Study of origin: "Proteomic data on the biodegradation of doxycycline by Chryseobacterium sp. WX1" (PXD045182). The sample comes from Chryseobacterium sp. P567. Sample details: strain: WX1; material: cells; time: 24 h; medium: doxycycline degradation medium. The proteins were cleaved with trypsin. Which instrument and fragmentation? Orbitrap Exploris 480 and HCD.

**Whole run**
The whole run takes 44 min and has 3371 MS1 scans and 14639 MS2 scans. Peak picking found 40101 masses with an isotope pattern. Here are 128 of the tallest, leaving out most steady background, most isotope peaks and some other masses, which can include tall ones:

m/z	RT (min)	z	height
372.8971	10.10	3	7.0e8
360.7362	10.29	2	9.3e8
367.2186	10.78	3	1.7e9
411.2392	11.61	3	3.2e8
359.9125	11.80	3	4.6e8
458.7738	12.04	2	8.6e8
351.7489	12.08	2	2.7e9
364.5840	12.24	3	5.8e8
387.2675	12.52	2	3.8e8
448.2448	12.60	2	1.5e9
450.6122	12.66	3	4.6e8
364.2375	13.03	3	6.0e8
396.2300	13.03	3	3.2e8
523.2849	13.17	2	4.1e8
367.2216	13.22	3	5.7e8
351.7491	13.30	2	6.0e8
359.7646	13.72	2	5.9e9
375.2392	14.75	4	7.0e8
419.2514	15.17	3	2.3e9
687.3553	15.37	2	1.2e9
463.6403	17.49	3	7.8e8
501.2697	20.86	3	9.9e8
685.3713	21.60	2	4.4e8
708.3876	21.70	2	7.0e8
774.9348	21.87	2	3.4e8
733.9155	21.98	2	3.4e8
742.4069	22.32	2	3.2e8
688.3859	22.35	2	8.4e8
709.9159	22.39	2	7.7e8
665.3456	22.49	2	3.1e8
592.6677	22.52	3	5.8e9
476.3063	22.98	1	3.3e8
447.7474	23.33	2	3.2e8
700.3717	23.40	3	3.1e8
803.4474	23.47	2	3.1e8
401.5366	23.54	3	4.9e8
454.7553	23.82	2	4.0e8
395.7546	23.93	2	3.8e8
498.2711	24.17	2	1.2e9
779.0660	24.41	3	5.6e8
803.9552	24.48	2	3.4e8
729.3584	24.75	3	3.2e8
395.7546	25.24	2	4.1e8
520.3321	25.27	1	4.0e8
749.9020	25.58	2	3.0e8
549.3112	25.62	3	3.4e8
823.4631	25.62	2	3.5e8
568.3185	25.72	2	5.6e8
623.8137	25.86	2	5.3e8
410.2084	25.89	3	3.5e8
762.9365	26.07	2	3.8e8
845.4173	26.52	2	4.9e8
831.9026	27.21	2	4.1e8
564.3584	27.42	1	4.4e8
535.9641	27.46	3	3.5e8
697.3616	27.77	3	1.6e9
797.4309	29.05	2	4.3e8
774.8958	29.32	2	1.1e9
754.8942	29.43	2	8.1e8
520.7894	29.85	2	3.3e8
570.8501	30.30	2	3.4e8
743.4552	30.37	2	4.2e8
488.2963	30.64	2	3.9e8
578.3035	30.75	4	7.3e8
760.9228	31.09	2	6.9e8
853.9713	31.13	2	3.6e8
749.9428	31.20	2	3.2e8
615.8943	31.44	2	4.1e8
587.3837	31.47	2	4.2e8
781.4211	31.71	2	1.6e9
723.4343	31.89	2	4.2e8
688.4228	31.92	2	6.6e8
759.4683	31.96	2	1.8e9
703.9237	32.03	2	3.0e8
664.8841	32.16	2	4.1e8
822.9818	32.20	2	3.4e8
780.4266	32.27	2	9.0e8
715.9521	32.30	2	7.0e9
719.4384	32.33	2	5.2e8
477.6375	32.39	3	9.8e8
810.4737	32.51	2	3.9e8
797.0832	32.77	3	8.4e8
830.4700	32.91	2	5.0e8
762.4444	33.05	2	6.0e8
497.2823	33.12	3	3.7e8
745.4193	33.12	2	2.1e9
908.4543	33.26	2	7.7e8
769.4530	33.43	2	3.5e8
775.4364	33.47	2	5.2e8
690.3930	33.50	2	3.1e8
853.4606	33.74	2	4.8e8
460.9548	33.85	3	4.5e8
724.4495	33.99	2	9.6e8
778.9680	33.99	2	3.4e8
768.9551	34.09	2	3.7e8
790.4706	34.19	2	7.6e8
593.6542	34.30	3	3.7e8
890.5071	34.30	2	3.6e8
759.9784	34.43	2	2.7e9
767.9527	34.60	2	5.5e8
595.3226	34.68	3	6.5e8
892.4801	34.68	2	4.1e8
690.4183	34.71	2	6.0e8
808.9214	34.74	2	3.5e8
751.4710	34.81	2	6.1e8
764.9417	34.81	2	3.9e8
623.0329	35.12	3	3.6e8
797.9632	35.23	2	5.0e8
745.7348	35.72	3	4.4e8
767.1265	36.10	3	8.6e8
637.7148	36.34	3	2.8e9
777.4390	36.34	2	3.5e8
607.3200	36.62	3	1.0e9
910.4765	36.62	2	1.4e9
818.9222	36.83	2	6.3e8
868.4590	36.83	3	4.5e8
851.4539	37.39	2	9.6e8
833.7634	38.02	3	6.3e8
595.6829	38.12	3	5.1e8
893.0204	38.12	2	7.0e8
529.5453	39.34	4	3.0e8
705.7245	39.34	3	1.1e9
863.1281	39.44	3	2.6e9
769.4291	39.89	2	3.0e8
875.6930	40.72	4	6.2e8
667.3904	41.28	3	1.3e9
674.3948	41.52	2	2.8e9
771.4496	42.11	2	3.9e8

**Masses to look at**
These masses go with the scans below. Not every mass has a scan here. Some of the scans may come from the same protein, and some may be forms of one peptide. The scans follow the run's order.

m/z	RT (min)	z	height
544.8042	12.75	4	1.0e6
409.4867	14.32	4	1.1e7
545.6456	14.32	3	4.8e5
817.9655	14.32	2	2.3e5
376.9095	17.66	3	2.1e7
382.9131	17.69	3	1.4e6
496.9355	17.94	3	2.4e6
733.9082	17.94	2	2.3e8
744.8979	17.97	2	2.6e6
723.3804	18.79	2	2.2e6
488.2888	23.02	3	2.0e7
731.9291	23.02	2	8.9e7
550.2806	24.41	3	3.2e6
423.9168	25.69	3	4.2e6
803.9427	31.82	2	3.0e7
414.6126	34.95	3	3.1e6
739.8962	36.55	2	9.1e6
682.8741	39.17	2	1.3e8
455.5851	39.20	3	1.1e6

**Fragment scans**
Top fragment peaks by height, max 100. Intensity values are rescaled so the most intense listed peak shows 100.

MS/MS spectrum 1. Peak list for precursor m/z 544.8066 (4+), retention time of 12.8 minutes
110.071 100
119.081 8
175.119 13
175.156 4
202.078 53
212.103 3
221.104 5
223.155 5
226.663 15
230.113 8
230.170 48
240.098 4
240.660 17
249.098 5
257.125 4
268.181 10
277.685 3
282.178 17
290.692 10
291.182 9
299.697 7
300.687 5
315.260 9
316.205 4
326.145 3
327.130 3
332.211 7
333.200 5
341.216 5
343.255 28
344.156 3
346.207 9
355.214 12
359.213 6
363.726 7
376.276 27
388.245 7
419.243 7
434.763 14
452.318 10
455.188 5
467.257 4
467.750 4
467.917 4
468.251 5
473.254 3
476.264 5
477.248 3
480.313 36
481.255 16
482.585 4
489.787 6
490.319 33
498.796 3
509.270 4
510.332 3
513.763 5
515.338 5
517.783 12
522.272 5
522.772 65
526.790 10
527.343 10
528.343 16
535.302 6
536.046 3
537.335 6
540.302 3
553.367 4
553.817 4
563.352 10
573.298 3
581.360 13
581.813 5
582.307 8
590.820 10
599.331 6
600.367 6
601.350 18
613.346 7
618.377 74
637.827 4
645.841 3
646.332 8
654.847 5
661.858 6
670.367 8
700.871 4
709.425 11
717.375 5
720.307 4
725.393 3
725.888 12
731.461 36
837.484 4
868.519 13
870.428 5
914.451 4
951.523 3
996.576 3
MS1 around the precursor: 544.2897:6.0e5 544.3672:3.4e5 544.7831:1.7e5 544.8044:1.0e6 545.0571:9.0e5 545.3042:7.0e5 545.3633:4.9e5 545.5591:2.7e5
Proposed peptide: [TMT6plex]-IHTQQNTQQHIQNK[TMT6plex] (confidence 99%)
Annotation: {"Imm-H": 110.071, "TQ-H2O internal": 212.103, "TQ internal": 230.113, "cleaved tag": 230.170, "b2++": 240.660, "QQ internal": 257.125, "b3-H2O++": 282.178, "b3++": 291.182, "a1": 315.260, "QNT-H2O internal": 326.145, "b1": 343.255, "QNT internal": 344.156, "b4-H2O++": 346.207, "b4++": 355.214, "y1": 376.276, "b5++": 419.243, "y5++": 434.763, "a2": 452.318, "b6-H2O++": 467.257, "b6-NH3++": 467.750, "b6-NH3++ isotope": 468.251, "b6++": 476.264, "b2": 480.313, "b10+++": 482.585, "y2": 490.319, "y6++": 498.796, "b7-H2O++": 517.783, "b7++": 526.790, "precursor-H2O++++": 540.302, "a3": 553.367, "b3-H2O": 563.352, "b3": 581.360, "b8-H2O++": 581.813, "b8-NH3++": 582.307, "b8++": 590.820, "y3-H2O": 600.367, "y3-NH3": 601.350, "y8++": 613.346, "y3": 618.377, "b9-H2O++": 645.841, "b9-NH3++": 646.332, "b9++": 654.847, "y9-NH3++": 661.858, "y9++": 670.367, "b4": 709.425, "y10-H2O++": 725.393, "y10-NH3++": 725.888, "y4": 731.461, "b5": 837.484, "y5": 868.519, "b6": 951.523, "y6": 996.576}

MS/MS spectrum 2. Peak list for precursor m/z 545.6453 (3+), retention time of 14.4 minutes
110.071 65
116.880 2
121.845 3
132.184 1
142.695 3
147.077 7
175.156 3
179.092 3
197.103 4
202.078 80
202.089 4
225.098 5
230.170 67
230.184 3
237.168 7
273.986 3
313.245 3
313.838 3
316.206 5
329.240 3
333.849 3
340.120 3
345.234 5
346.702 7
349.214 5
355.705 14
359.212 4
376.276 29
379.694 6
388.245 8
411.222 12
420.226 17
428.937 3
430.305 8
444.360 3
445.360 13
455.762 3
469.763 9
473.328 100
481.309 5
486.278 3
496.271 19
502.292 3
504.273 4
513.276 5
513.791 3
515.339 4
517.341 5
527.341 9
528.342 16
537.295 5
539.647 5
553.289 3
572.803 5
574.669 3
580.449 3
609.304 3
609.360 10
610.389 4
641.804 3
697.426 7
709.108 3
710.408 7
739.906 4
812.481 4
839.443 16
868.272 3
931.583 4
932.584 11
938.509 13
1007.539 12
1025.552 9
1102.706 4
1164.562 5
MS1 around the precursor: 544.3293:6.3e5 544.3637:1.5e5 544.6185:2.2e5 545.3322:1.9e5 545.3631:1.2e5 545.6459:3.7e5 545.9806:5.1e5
Proposed peptide: [TMT6plex]-EHITEVSHPK[TMT6plex] (confidence 99%)
Annotation: {"Imm-H": 110.071, "SH-CO internal": 197.103, "SH internal": 225.098, "cleaved tag": 230.170, "y2++": 237.168, "b4-H2O++": 346.702, "y4++": 349.214, "b4++": 355.705, "b1": 359.212, "y1": 376.276, "b5-H2O++": 411.222, "b5++": 420.226, "b6++": 469.763, "y2": 473.328, "b2": 496.271, "b7-H2O++": 504.273, "b7++": 513.276, "y7++": 513.791, "precursor-H2O+++": 539.647, "b8-H2O++": 572.803, "b3": 609.360, "y3": 610.389, "y4": 697.426, "b4": 710.408, "b5": 839.443, "b6": 938.509, "b7-H2O": 1007.539, "b7": 1025.552}

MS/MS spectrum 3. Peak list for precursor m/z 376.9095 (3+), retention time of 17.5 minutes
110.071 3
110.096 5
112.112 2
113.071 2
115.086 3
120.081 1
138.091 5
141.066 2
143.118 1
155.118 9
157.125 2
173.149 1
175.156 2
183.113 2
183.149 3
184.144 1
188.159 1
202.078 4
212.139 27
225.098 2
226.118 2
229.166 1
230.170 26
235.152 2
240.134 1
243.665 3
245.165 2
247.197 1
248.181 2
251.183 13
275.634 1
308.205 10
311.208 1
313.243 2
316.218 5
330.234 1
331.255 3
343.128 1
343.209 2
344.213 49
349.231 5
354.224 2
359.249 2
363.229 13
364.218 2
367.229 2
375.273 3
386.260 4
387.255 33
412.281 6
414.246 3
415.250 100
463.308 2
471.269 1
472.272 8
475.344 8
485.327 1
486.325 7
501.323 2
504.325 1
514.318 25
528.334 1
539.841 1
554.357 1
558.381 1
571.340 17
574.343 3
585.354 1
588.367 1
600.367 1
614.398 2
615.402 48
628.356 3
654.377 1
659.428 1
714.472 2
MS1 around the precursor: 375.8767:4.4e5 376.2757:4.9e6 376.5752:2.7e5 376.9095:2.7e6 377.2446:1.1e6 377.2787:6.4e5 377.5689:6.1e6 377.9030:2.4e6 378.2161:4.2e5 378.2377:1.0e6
Proposed peptide: [TMT6plex]-NAVGT[Dehydrated]VK[TMT6plex] (confidence 90%)
Annotation: {"GT[Dehydrated]-CO internal": 113.071, "GT[Dehydrated] internal": 141.066, "T[Dehydrated]V-CO internal": 155.118, "T[Dehydrated]V internal": 183.113, "cleaved tag": 230.170, "VGT[Dehydrated] internal": 240.134, "y4++": 308.205, "a1": 316.218, "b1": 344.213, "y1-NH3": 359.249, "a2": 387.255, "b2": 415.250, "y2": 475.344, "a3": 486.325, "b3": 514.318, "y3": 558.381, "b4": 571.340, "y4": 615.402, "b5": 654.377, "y5": 714.472}

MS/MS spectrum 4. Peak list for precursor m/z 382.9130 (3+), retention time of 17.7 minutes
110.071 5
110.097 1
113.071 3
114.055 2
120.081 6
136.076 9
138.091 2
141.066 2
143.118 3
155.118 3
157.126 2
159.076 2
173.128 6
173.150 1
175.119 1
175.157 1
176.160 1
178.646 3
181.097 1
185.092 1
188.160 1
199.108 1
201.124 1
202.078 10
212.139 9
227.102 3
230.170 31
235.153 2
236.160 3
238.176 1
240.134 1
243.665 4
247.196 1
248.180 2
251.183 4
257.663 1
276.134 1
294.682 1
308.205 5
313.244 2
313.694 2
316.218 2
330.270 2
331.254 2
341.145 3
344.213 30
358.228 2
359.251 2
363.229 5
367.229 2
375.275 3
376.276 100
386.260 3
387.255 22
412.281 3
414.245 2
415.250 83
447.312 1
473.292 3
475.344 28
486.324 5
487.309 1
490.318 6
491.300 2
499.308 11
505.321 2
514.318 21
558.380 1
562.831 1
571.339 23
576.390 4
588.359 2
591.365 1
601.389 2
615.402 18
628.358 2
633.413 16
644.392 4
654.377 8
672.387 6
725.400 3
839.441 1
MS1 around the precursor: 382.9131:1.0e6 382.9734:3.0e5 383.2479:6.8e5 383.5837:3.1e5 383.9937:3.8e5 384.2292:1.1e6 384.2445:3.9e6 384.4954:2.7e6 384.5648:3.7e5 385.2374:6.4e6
Against scan 3, this peptide measures about 18.01 Da heavier. Recurring here: that scan's b1, b2, b3, b4 and y2. Moved by the same mass: that scan's b5 to 672.387, y3 to 576.390, y4 to 633.413.
Proposed peptide: [TMT6plex]-NAVGTVK[TMT6plex] (confidence 90%)
Annotation: {"GT-H2O internal": 141.066, "GT internal": 159.076, "TV-CO internal": 173.128, "TV internal": 201.124, "cleaved tag": 230.170, "y2++": 238.176, "y4-H2O++": 308.205, "a1": 316.218, "b1": 344.213, "y5-NH3++": 358.228, "y1-NH3": 359.251, "y1": 376.276, "a2": 387.255, "b2": 415.250, "y2": 475.344, "a3": 486.324, "b3": 514.318, "y3-H2O": 558.380, "b4": 571.339, "y3": 576.390, "y4-H2O": 615.402, "y4": 633.413, "a5": 644.392, "b5-H2O": 654.377, "b5": 672.387}

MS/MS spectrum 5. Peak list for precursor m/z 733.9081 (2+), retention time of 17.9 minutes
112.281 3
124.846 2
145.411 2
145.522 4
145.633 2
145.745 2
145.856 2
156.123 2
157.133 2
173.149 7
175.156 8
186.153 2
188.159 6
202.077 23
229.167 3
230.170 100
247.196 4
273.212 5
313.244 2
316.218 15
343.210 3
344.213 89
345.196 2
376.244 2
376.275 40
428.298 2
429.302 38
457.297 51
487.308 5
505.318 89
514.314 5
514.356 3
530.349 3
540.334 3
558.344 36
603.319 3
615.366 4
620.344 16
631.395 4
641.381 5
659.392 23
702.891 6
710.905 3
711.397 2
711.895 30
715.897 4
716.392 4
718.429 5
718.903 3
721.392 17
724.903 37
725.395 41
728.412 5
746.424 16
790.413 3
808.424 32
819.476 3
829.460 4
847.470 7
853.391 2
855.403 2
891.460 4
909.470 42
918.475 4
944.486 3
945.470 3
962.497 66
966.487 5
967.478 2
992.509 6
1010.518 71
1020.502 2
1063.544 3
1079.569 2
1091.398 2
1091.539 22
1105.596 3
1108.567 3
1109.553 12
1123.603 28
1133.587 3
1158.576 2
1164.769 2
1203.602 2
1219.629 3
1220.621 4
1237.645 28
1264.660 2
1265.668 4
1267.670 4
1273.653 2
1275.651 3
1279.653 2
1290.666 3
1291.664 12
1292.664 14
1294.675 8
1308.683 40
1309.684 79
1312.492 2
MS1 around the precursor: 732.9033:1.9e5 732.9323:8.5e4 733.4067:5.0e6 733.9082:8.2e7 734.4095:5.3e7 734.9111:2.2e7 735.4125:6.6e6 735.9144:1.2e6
Proposed peptide: [TMT6plex]-NITTSTDEK[TMT6plex] (confidence 99%)
Annotation: {"cleaved tag": 230.170, "a1": 316.218, "b1": 344.213, "y1": 376.275, "a2": 429.302, "b2": 457.297, "y2-H2O": 487.308, "y2": 505.318, "a3": 530.349, "b3-H2O": 540.334, "b3": 558.344, "y3-NH3": 603.319, "y3": 620.344, "a4": 631.395, "b4-H2O": 641.381, "b4": 659.392, "a5": 718.429, "y4": 721.392, "precursor-H2O++": 724.903, "precursor-NH3++": 725.395, "b5-H2O": 728.412, "b5": 746.424, "y5-H2O": 790.413, "y5": 808.424, "a6": 819.476, "b6-H2O": 829.460, "b6": 847.470, "y6-H2O": 891.460, "y6": 909.470, "b7-H2O": 944.486, "b7-NH3": 945.470, "b7": 962.497, "y7-H2O": 992.509, "y7": 1010.518, "a8": 1063.544, "b8": 1091.539, "y8-H2O": 1105.596, "y8": 1123.603}

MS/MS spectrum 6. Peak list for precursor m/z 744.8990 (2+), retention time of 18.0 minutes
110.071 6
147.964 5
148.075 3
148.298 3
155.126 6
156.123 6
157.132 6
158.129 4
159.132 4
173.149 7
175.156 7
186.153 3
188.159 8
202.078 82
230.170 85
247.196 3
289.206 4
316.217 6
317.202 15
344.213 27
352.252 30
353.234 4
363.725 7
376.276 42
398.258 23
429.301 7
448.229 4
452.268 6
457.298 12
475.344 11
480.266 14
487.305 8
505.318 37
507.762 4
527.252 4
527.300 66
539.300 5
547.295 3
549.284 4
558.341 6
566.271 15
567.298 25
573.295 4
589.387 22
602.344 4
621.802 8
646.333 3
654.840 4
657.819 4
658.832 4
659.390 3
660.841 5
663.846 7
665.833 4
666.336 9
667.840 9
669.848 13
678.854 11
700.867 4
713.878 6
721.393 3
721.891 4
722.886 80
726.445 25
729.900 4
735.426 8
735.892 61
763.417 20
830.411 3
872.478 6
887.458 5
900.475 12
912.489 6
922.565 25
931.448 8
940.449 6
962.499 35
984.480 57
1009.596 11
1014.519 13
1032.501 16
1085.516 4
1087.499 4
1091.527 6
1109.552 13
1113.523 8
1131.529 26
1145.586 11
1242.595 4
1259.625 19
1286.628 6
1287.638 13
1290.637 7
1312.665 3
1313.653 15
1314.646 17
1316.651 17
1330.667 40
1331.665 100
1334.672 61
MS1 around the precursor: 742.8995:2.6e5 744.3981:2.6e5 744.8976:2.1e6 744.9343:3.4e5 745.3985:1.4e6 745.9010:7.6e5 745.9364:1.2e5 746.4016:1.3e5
Compared with scan 5, this peptide measures about 21.98 Da heavier. Shared peaks include scan 5's b1, b2, b3, b4, b7 and y1. Shifted by that mass: scan 5's b8 to 1113.523, y2 to 527.300, y5 to 830.411, y6 to 931.448, y7 to 1032.501.
Proposed peptide: [TMT6plex]-NITTSTDEK[TMT6plex] + a sodium ion in place of a proton (+21.982 Da) (site open) (confidence 90%)
Annotation: {"cleaved tag": 230.170, "a1": 316.217, "b1": 344.213, "y1": 376.276, "a2": 429.301, "b2": 457.298, "y2": 527.300, "b3": 558.341, "y8++": 573.295, "b4": 659.390, "precursor-H2O++": 735.892, "y5": 830.411, "y6": 931.448, "b7": 962.499, "y7": 1032.501, "b8": 1113.523, "y8": 1145.586}

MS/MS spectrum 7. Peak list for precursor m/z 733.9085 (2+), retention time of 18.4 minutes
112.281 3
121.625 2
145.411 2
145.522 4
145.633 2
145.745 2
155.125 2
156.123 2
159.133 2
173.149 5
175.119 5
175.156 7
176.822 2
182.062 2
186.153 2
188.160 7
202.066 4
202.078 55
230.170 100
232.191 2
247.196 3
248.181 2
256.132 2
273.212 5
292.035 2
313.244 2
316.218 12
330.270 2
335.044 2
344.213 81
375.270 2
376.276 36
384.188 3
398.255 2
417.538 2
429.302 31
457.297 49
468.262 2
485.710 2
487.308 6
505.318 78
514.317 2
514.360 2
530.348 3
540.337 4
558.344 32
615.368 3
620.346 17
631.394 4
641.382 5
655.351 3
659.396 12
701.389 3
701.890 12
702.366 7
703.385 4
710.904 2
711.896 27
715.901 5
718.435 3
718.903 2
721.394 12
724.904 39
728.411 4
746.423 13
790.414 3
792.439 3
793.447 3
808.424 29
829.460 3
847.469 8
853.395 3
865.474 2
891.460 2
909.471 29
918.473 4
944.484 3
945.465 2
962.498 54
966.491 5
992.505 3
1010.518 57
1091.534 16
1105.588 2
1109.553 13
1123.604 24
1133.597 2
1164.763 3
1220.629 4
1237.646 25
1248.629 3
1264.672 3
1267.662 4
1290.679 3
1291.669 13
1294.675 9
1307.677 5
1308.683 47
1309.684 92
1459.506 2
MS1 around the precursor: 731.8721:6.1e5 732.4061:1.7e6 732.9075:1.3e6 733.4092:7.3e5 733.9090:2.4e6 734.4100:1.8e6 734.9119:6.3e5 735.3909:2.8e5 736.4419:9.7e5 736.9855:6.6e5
The same precursor as scan 5. Recurring here: that scan's y1, y2, y3, y4, y5, y6, y7 and y8.
Proposed peptide: [TMT6plex]-NITTSTDEK[TMT6plex] (confidence 99%)
Annotation: {"cleaved tag": 230.170, "a1": 316.218, "b1": 344.213, "y1": 376.276, "a2": 429.302, "b2": 457.297, "y2-H2O": 487.308, "y2": 505.318, "a3": 530.348, "b3-H2O": 540.337, "b3": 558.344, "y3": 620.346, "a4": 631.394, "b4-H2O": 641.382, "b4": 659.396, "y4-H2O": 703.385, "y4": 721.394, "precursor-H2O++": 724.904, "b5-H2O": 728.411, "b5": 746.423, "y5-H2O": 790.414, "y5": 808.424, "b6-H2O": 829.460, "b6": 847.469, "y6-H2O": 891.460, "y6": 909.471, "b7-H2O": 944.484, "b7-NH3": 945.465, "b7": 962.498, "y7-H2O": 992.505, "y7": 1010.518, "b8": 1091.534, "y8-H2O": 1105.588, "y8": 1123.604}

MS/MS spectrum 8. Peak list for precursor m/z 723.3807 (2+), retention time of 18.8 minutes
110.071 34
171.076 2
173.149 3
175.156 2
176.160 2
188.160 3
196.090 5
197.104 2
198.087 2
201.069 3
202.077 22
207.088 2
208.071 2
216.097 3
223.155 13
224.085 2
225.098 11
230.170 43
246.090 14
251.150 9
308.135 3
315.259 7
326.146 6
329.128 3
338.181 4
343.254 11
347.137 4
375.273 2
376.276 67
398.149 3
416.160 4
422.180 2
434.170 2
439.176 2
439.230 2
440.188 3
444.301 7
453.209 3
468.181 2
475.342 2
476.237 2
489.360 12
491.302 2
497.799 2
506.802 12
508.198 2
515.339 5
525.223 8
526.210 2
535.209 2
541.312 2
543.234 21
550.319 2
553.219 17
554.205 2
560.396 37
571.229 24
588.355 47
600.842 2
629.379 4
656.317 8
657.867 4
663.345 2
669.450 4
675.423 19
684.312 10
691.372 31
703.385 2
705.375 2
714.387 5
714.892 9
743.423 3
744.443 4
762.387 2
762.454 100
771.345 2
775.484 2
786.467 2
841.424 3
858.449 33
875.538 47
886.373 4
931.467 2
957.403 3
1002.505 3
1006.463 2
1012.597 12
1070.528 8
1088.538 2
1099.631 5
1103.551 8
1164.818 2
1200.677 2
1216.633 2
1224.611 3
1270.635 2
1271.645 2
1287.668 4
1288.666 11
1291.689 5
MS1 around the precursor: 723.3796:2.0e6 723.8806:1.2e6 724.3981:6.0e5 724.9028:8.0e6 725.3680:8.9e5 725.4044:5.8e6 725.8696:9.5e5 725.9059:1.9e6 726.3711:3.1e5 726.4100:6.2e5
Proposed peptide: MNTSHISDAIK[TMT6plex] (confidence 90%)
Annotation: {"Imm-H": 110.071, "SH-CO internal": 197.104, "NT-H2O internal": 198.087, "SH-H2O internal": 207.088, "NT internal": 216.097, "HI-CO internal": 223.155, "SH internal": 225.098, "cleaved tag": 230.170, "b2": 246.090, "HI internal": 251.150, "TSH-H2O internal": 308.135, "TSH internal": 326.146, "b3-H2O": 329.128, "SHI internal": 338.181, "b3": 347.137, "y1": 376.276, "b4-H2O": 416.160, "b4": 434.170, "TSHI internal": 439.230, "NTSH internal": 440.188, "HISD internal": 453.209, "y2": 489.360, "y7-H2O++": 497.799, "y7++": 506.802, "y8-H2O++": 541.312, "a5": 543.234, "y8++": 550.319, "b5-H2O": 553.219, "b5-NH3": 554.205, "y3": 560.396, "b5": 571.229, "y9++": 600.842, "a6": 656.317, "y10++": 657.867, "y4": 675.423, "b6": 684.312, "y5-H2O": 744.443, "y5": 762.454, "b7": 771.345, "y6": 875.538, "b8": 886.373, "b9": 957.403, "y7": 1012.597, "y8": 1099.631, "y9": 1200.677}

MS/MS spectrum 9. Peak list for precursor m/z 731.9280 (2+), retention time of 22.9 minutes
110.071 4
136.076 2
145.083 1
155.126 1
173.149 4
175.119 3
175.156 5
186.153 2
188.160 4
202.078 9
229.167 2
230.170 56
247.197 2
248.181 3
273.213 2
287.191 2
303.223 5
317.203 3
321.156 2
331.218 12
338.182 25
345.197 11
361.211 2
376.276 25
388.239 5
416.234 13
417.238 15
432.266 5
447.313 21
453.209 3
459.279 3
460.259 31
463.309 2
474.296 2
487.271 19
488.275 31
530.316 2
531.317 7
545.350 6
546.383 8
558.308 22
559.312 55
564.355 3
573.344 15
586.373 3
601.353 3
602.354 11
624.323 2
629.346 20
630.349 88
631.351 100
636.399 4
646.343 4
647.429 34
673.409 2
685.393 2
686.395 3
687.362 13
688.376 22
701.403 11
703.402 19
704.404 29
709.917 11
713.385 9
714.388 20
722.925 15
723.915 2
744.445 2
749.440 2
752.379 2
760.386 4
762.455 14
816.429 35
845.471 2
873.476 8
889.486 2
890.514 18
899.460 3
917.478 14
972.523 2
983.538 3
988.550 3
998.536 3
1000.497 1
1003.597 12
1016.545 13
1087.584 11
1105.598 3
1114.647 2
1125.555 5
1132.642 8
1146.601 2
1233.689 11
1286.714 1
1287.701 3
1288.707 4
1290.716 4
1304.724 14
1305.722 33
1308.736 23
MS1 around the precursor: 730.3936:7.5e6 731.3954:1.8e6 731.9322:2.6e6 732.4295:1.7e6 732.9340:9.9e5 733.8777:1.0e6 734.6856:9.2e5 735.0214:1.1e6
Proposed peptide: [TMT6plex]-TEIQDTVAK[TMT6plex] (confidence 99%)
Annotation: {"cleaved tag": 230.170, "a1": 303.223, "b1": 331.218, "y1": 376.276, "a2": 432.266, "y2": 447.313, "b2": 460.259, "a3": 545.350, "y3": 546.383, "y8-NH3++": 558.308, "b3": 573.344, "y4": 647.429, "a4": 673.409, "b4": 701.403, "precursor-H2O++": 722.925, "y5-H2O": 744.445, "y5": 762.455, "b5": 816.429, "a6": 889.486, "y6": 890.514, "b6-H2O": 899.460, "b6": 917.478, "a7": 988.550, "b7-H2O": 998.536, "y7": 1003.597, "b7": 1016.545, "b8": 1087.584, "y8": 1132.642}

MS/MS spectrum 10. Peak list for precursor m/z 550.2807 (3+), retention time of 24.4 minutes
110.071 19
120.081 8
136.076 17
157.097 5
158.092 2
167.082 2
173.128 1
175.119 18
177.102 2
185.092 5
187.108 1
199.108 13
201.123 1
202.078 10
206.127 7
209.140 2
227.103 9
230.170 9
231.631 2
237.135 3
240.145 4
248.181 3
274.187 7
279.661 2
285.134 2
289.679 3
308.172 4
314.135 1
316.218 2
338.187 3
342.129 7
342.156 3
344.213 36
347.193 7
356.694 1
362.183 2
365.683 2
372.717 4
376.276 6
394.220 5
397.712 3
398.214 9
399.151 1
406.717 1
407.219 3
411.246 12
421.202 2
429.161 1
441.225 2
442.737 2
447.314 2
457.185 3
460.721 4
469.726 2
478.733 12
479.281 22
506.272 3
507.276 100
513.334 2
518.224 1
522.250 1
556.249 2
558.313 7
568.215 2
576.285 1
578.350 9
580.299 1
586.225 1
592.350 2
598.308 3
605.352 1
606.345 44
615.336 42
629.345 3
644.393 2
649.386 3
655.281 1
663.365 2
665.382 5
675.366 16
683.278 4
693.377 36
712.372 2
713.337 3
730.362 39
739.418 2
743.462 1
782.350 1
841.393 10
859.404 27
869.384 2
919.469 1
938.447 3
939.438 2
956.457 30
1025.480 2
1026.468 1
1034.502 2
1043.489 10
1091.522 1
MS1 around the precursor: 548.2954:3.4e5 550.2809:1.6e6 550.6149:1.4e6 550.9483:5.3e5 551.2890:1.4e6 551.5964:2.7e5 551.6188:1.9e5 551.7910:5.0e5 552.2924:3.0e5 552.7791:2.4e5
Proposed peptide: [TMT6plex]-NYVSPEDGFHVR (confidence 99%)
Annotation: {"Imm-H": 110.071, "Imm-F": 120.081, "Imm-Y": 136.076, "SP-CO internal": 157.097, "y1-NH3": 158.092, "SP-H2O internal": 167.082, "y1": 175.119, "SP internal": 185.092, "VS internal": 187.108, "PE-CO internal": 199.108, "y3++": 206.127, "HV-CO internal": 209.140, "PE internal": 227.103, "cleaved tag": 230.170, "HV internal": 237.135, "y2": 274.187, "y4++": 279.661, "FH internal": 285.134, "y5++": 308.172, "SPE internal": 314.135, "a1": 316.218, "PED internal": 342.129, "GFH internal": 342.156, "b1": 344.213, "y6++": 365.683, "y3-NH3": 394.220, "PEDG internal": 399.151, "y3": 411.246, "y7-H2O++": 421.202, "SPED internal": 429.161, "GFHV internal": 441.225, "DGFH internal": 457.185, "y8-H2O++": 469.726, "y8++": 478.733, "a2": 479.281, "b2": 507.276, "y9++": 522.250, "y4": 558.313, "a3": 578.350, "y5-NH3": 598.308, "b3": 606.345, "y5": 615.336, "a4": 665.382, "b4-H2O": 675.366, "PEDGFH internal": 683.278, "b4": 693.377, "y6-NH3": 713.337, "y6": 730.362, "y7-H2O": 841.393, "y7": 859.404, "b6": 919.469, "y8-H2O": 938.447, "y8-NH3": 939.438, "y8": 956.457, "y9-H2O": 1025.480, "y9-NH3": 1026.468, "b7": 1034.502, "y9": 1043.489, "b8": 1091.522}

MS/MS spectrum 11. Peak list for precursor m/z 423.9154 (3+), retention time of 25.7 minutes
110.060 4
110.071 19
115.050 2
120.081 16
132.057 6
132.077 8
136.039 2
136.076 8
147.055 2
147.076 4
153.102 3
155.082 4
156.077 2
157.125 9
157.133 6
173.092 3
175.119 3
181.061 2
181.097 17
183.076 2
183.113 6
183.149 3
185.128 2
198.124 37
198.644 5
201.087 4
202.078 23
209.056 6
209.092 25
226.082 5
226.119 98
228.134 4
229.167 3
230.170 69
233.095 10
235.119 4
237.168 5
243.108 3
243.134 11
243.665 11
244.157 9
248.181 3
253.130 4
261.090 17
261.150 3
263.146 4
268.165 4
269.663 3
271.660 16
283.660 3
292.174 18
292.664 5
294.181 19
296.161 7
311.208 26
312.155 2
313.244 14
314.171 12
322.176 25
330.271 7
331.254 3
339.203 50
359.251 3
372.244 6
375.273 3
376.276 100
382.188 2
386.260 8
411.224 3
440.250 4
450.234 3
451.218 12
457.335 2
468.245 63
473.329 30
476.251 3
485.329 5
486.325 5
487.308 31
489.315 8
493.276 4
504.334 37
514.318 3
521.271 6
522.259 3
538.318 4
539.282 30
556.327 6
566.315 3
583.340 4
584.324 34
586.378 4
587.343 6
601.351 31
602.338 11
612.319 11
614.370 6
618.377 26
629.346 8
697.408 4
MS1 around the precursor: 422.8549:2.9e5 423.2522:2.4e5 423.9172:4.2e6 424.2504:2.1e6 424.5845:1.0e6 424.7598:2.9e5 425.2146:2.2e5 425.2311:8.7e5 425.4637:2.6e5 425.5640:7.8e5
Proposed peptide: not identified

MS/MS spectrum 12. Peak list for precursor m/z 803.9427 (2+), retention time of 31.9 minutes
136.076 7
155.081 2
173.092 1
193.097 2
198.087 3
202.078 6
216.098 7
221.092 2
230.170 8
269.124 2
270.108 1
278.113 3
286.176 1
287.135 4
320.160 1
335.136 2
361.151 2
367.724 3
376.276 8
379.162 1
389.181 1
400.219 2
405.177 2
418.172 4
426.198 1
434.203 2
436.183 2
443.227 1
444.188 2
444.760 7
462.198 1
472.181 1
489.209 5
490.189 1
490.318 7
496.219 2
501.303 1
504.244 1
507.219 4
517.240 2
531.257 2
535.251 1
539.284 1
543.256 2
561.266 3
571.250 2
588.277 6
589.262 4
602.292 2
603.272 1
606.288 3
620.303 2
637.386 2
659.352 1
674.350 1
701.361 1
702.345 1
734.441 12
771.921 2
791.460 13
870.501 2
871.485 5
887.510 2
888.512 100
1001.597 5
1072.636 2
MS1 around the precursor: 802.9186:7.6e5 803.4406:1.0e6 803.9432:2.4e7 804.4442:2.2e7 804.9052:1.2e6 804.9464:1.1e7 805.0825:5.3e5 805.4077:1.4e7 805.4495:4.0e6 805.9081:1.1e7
Proposed peptide: VGYNTAIPGPFNK[TMT6plex] (confidence 99%)
Annotation: {"Imm-Y": 136.076, "PG internal": 155.081, "TA internal": 173.092, "GY-CO internal": 193.097, "NT-H2O internal": 198.087, "NT internal": 216.098, "GY internal": 221.092, "cleaved tag": 230.170, "NTA-H2O internal": 269.124, "YN internal": 278.113, "TAI internal": 286.176, "NTA internal": 287.135, "b3": 320.160, "GYN internal": 335.136, "YNT-H2O internal": 361.151, "y1": 376.276, "YNT internal": 379.162, "NTAI internal": 400.219, "b4": 434.203, "GYNT internal": 436.183, "y6++": 444.760, "y2": 490.318, "y7++": 501.303, "b5-H2O": 517.240, "b5": 535.251, "b6-H2O": 588.277, "b6-NH3": 589.262, "b6": 606.288, "y3": 637.386, "b7-H2O": 701.361, "b7-NH3": 702.345, "y4": 734.441, "y5": 791.460, "y6-NH3": 871.485, "y6": 888.512, "y7": 1001.597, "y8": 1072.636}

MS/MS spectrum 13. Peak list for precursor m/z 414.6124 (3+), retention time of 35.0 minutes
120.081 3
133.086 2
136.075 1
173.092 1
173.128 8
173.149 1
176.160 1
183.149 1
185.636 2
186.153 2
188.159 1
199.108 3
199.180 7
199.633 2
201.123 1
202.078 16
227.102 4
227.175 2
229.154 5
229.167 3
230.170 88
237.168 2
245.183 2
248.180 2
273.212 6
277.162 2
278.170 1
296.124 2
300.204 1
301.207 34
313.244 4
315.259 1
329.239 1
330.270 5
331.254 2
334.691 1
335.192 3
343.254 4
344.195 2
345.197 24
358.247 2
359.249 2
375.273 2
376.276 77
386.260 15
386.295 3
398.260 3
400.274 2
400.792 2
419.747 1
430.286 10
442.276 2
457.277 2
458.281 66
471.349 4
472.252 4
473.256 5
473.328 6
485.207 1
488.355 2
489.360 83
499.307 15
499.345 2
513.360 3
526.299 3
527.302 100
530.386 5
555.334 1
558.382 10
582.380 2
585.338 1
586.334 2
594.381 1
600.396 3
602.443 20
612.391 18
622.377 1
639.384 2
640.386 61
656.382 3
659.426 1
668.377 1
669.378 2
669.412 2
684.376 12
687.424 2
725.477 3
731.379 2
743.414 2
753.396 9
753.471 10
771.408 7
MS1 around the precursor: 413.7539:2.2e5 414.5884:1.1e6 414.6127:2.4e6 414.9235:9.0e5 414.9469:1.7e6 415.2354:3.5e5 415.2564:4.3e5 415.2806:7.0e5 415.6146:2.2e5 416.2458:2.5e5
Proposed peptide: [TMT6plex]-APEILLK[TMT6plex] (confidence 85%)
Annotation: {"PE-CO internal": 199.108, "IL-CO internal": 199.180, "PE internal": 227.102, "IL internal": 227.175, "cleaved tag": 230.170, "y2++": 245.183, "a1": 273.212, "b1": 301.207, "y1-NH3": 359.249, "y1": 376.276, "b2": 398.260, "y2-H2O": 471.349, "y2": 489.360, "a3": 499.307, "b3": 527.302, "y3": 602.443, "a4": 612.391, "b4-H2O": 622.377, "b4": 640.386, "a5": 725.477, "b5": 753.471}

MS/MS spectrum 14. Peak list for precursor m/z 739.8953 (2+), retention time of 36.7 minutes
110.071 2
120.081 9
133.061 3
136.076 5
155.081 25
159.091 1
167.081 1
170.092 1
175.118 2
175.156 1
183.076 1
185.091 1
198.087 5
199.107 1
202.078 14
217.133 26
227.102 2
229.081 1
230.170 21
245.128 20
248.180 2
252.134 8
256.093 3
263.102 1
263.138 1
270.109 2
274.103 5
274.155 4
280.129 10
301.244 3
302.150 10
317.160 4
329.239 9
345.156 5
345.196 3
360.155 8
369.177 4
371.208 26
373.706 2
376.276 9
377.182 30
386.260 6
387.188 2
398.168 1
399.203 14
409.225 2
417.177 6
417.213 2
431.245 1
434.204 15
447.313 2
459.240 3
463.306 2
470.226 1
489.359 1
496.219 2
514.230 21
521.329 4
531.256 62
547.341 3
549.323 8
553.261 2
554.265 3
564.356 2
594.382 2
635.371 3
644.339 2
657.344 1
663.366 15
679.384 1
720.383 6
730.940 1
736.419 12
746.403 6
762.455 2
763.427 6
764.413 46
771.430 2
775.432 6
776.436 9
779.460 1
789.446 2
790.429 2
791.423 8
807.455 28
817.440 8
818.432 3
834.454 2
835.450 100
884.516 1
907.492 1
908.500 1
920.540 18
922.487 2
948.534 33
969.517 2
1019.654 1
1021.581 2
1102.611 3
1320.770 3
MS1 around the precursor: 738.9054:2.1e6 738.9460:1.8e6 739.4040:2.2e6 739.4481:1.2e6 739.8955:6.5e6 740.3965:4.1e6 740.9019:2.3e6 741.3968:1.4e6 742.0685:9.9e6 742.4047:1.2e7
Proposed peptide: [TMT6plex]-VGYNTAIPGPFN (confidence 99%)
Annotation: {"Imm-F": 120.081, "y1": 133.061, "Imm-Y": 136.076, "PG internal": 155.081, "PF-CO internal": 217.133, "cleaved tag": 230.170, "PF internal": 245.128, "PGP internal": 252.134, "y2-NH3": 263.102, "y2": 280.129, "a1": 301.244, "GPF internal": 302.150, "b1": 329.239, "y3-NH3": 360.155, "y3": 377.182, "b2": 386.260, "PGPF internal": 399.203, "y4-NH3": 417.177, "y4": 434.204, "y5-NH3": 514.230, "a3": 521.329, "y5": 531.256, "b3": 549.323, "a4": 635.371, "y6": 644.339, "b4": 663.366, "a5": 736.419, "b5-H2O": 746.403, "b5": 764.413, "a6": 807.455, "b6-H2O": 817.440, "b6-NH3": 818.432, "b6": 835.450, "a7": 920.540, "b7": 948.534, "b9": 1102.611}

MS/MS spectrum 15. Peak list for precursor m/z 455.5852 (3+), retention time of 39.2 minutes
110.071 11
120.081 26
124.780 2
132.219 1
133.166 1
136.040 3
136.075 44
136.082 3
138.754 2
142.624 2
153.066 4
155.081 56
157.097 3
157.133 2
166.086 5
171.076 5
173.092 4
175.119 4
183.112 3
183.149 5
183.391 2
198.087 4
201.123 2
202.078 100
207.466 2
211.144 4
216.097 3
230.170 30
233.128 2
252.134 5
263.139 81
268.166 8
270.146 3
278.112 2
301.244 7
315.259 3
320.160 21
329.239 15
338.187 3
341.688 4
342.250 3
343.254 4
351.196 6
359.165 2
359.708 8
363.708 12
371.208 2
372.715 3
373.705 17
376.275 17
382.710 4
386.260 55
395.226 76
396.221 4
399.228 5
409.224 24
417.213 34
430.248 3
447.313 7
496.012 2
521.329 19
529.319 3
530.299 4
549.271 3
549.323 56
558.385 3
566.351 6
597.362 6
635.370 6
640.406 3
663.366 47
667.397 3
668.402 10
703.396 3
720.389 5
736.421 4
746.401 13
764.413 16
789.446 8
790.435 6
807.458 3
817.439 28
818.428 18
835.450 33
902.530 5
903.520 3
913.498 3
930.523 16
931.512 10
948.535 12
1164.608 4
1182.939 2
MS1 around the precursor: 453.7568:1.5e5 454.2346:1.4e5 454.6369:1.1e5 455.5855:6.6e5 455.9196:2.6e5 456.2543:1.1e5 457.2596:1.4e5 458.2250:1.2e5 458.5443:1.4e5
Relative to scan 14, the neutral mass is about 114.04 Da lighter. Recurring here: that scan's b1, b2, b3, b4, b5, b6 and b7. Moved by the same mass: scan 14's y2 to 166.086 (y1 here), y3 to 263.139 (y2 here), y4 to 320.160 (y3 here), y5 to 417.213 (y4 here), y6 to 530.299 (y5 here).
Proposed peptide: [TMT6plex]-VGYNTAIPGPF (confidence 99%)
Annotation: {"Imm-F": 120.081, "Imm-Y": 136.075, "PG internal": 155.081, "y1": 166.086, "TA internal": 173.092, "IP-CO internal": 183.149, "NT-H2O internal": 198.087, "IP internal": 211.144, "NT internal": 216.097, "cleaved tag": 230.170, "PGP internal": 252.134, "y2": 263.139, "IPG internal": 268.166, "YN internal": 278.112, "a1": 301.244, "y3": 320.160, "b1": 329.239, "b2": 386.260, "y4": 417.213, "a3": 521.329, "y5": 530.299, "b3": 549.323, "a4": 635.370, "b4": 663.366, "a5": 736.421, "b5-H2O": 746.401, "b5": 764.413, "a6": 807.458, "b6-H2O": 817.439, "b6-NH3": 818.428, "b6": 835.450, "b7-H2O": 930.523, "b7-NH3": 931.512, "b7": 948.535}

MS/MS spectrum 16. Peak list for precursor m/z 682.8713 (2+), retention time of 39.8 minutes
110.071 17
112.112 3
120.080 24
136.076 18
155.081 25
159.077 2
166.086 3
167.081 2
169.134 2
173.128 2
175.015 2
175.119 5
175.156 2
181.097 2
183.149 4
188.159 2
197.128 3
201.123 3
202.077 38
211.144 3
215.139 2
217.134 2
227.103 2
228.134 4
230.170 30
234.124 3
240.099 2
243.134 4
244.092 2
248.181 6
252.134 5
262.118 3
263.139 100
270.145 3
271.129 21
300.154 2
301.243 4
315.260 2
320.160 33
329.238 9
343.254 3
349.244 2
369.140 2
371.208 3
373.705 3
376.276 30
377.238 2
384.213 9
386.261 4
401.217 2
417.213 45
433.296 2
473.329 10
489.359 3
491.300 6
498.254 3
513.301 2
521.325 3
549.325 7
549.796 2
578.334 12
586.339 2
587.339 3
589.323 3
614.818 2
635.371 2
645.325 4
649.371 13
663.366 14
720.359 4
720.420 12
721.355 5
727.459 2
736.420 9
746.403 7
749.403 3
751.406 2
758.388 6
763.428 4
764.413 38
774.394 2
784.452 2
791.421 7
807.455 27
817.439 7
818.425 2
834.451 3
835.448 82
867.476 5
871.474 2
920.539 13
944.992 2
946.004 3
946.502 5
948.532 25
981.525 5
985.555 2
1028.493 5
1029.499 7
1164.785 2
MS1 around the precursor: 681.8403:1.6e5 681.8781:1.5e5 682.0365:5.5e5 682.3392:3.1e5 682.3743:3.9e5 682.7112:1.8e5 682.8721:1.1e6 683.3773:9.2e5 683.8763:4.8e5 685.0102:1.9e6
The same neutral mass as scan 15, in a different charge state. Recurring here: that scan's b4, b5, b6, b7, y1, y2, y3 and y4.
Proposed peptide: [TMT6plex]-VGYNTAIPGPF (confidence 99%)
Annotation: {"Imm-F": 120.080, "Imm-Y": 136.076, "PG internal": 155.081, "y1": 166.086, "IP-CO internal": 183.149, "IP internal": 211.144, "cleaved tag": 230.170, "PGP internal": 252.134, "y2": 263.139, "a1": 301.243, "y3": 320.160, "b1": 329.238, "b2": 386.261, "y4": 417.213, "a3": 521.325, "b3": 549.325, "a4": 635.371, "b4": 663.366, "a5": 736.420, "b5-H2O": 746.403, "b5": 764.413, "a6": 807.455, "b6-H2O": 817.439, "b6-NH3": 818.425, "b6": 835.448, "a7": 920.539, "b7": 948.532}

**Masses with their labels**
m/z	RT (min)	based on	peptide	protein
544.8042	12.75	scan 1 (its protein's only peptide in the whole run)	[TMT6plex]-IHTQQNTQQHIQNK[TMT6plex]	Response regulator transcription factor (A0ABM8KC30) (rests on one peptide)
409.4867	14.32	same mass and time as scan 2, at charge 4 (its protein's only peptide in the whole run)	[TMT6plex]-EHITEVSHPK[TMT6plex]	Crp/Fnr family transcriptional regulator (A0A411DT95) (rests on one peptide)
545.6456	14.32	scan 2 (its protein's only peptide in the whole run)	[TMT6plex]-EHITEVSHPK[TMT6plex]	Crp/Fnr family transcriptional regulator (A0A411DT95) (rests on one peptide)
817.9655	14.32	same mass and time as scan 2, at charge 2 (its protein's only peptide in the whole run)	[TMT6plex]-EHITEVSHPK[TMT6plex]	Crp/Fnr family transcriptional regulator (A0A411DT95) (rests on one peptide)
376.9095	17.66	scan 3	[TMT6plex]-NAVGT[Dehydrated]VK[TMT6plex]	accD
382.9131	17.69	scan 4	[TMT6plex]-NAVGTVK[TMT6plex]	accD
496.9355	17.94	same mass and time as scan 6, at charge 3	[TMT6plex]-NITTSTDEK[TMT6plex] with a sodium ion in place of a proton (+21.982 Da) (unlocalised)	accD
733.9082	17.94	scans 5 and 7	[TMT6plex]-NITTSTDEK[TMT6plex]	accD
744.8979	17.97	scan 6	[TMT6plex]-NITTSTDEK[TMT6plex] with a sodium ion in place of a proton (+21.982 Da) (unlocalised)	accD
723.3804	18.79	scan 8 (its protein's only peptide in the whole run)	MNTSHISDAIK[TMT6plex]	M penetrans family 1 protein (A0AAD1DXD3) (rests on one peptide)
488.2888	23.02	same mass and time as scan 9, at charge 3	[TMT6plex]-TEIQDTVAK[TMT6plex]	accD
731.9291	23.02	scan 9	[TMT6plex]-TEIQDTVAK[TMT6plex]	accD
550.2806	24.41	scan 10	[TMT6plex]-NYVSPEDGFHVR	accD
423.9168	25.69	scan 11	unknown	-
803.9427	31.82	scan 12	VGYNTAIPGPFNK[TMT6plex]	DUF1573 domain-containing protein (A0A411DJT0)
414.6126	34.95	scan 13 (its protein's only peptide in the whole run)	[TMT6plex]-APEILLK[TMT6plex]	1-acyl-sn-glycerol-3-phosphate acyltransferase (A0AAD0YX03) (rests on one peptide)
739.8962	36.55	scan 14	[TMT6plex]-VGYNTAIPGPFN	DUF1573 domain-containing protein (A0A411DJT0)
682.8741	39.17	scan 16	[TMT6plex]-VGYNTAIPGPF	DUF1573 domain-containing protein (A0A411DJT0)
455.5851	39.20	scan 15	[TMT6plex]-VGYNTAIPGPF	DUF1573 domain-containing protein (A0A411DJT0)

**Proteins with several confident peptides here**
- Scans 3, 4, 5, 6, 7, 9 and 10: 4 peptides of Acetyl-coenzyme A carboxylase carboxyl transferase subunit beta (accD, A0AAD1DWL6, Chryseobacterium indologenes). These scans cover residues 12-20, 46-57, 113-119 and 267-275 of its 284 residues.
- Scans 12, 14, 15 and 16: 3 peptides of DUF1573 domain-containing protein (EU348_05225, A0A411DJT0, Chryseobacterium indologenes). These scans cover residues 85-97 of its 154 residues.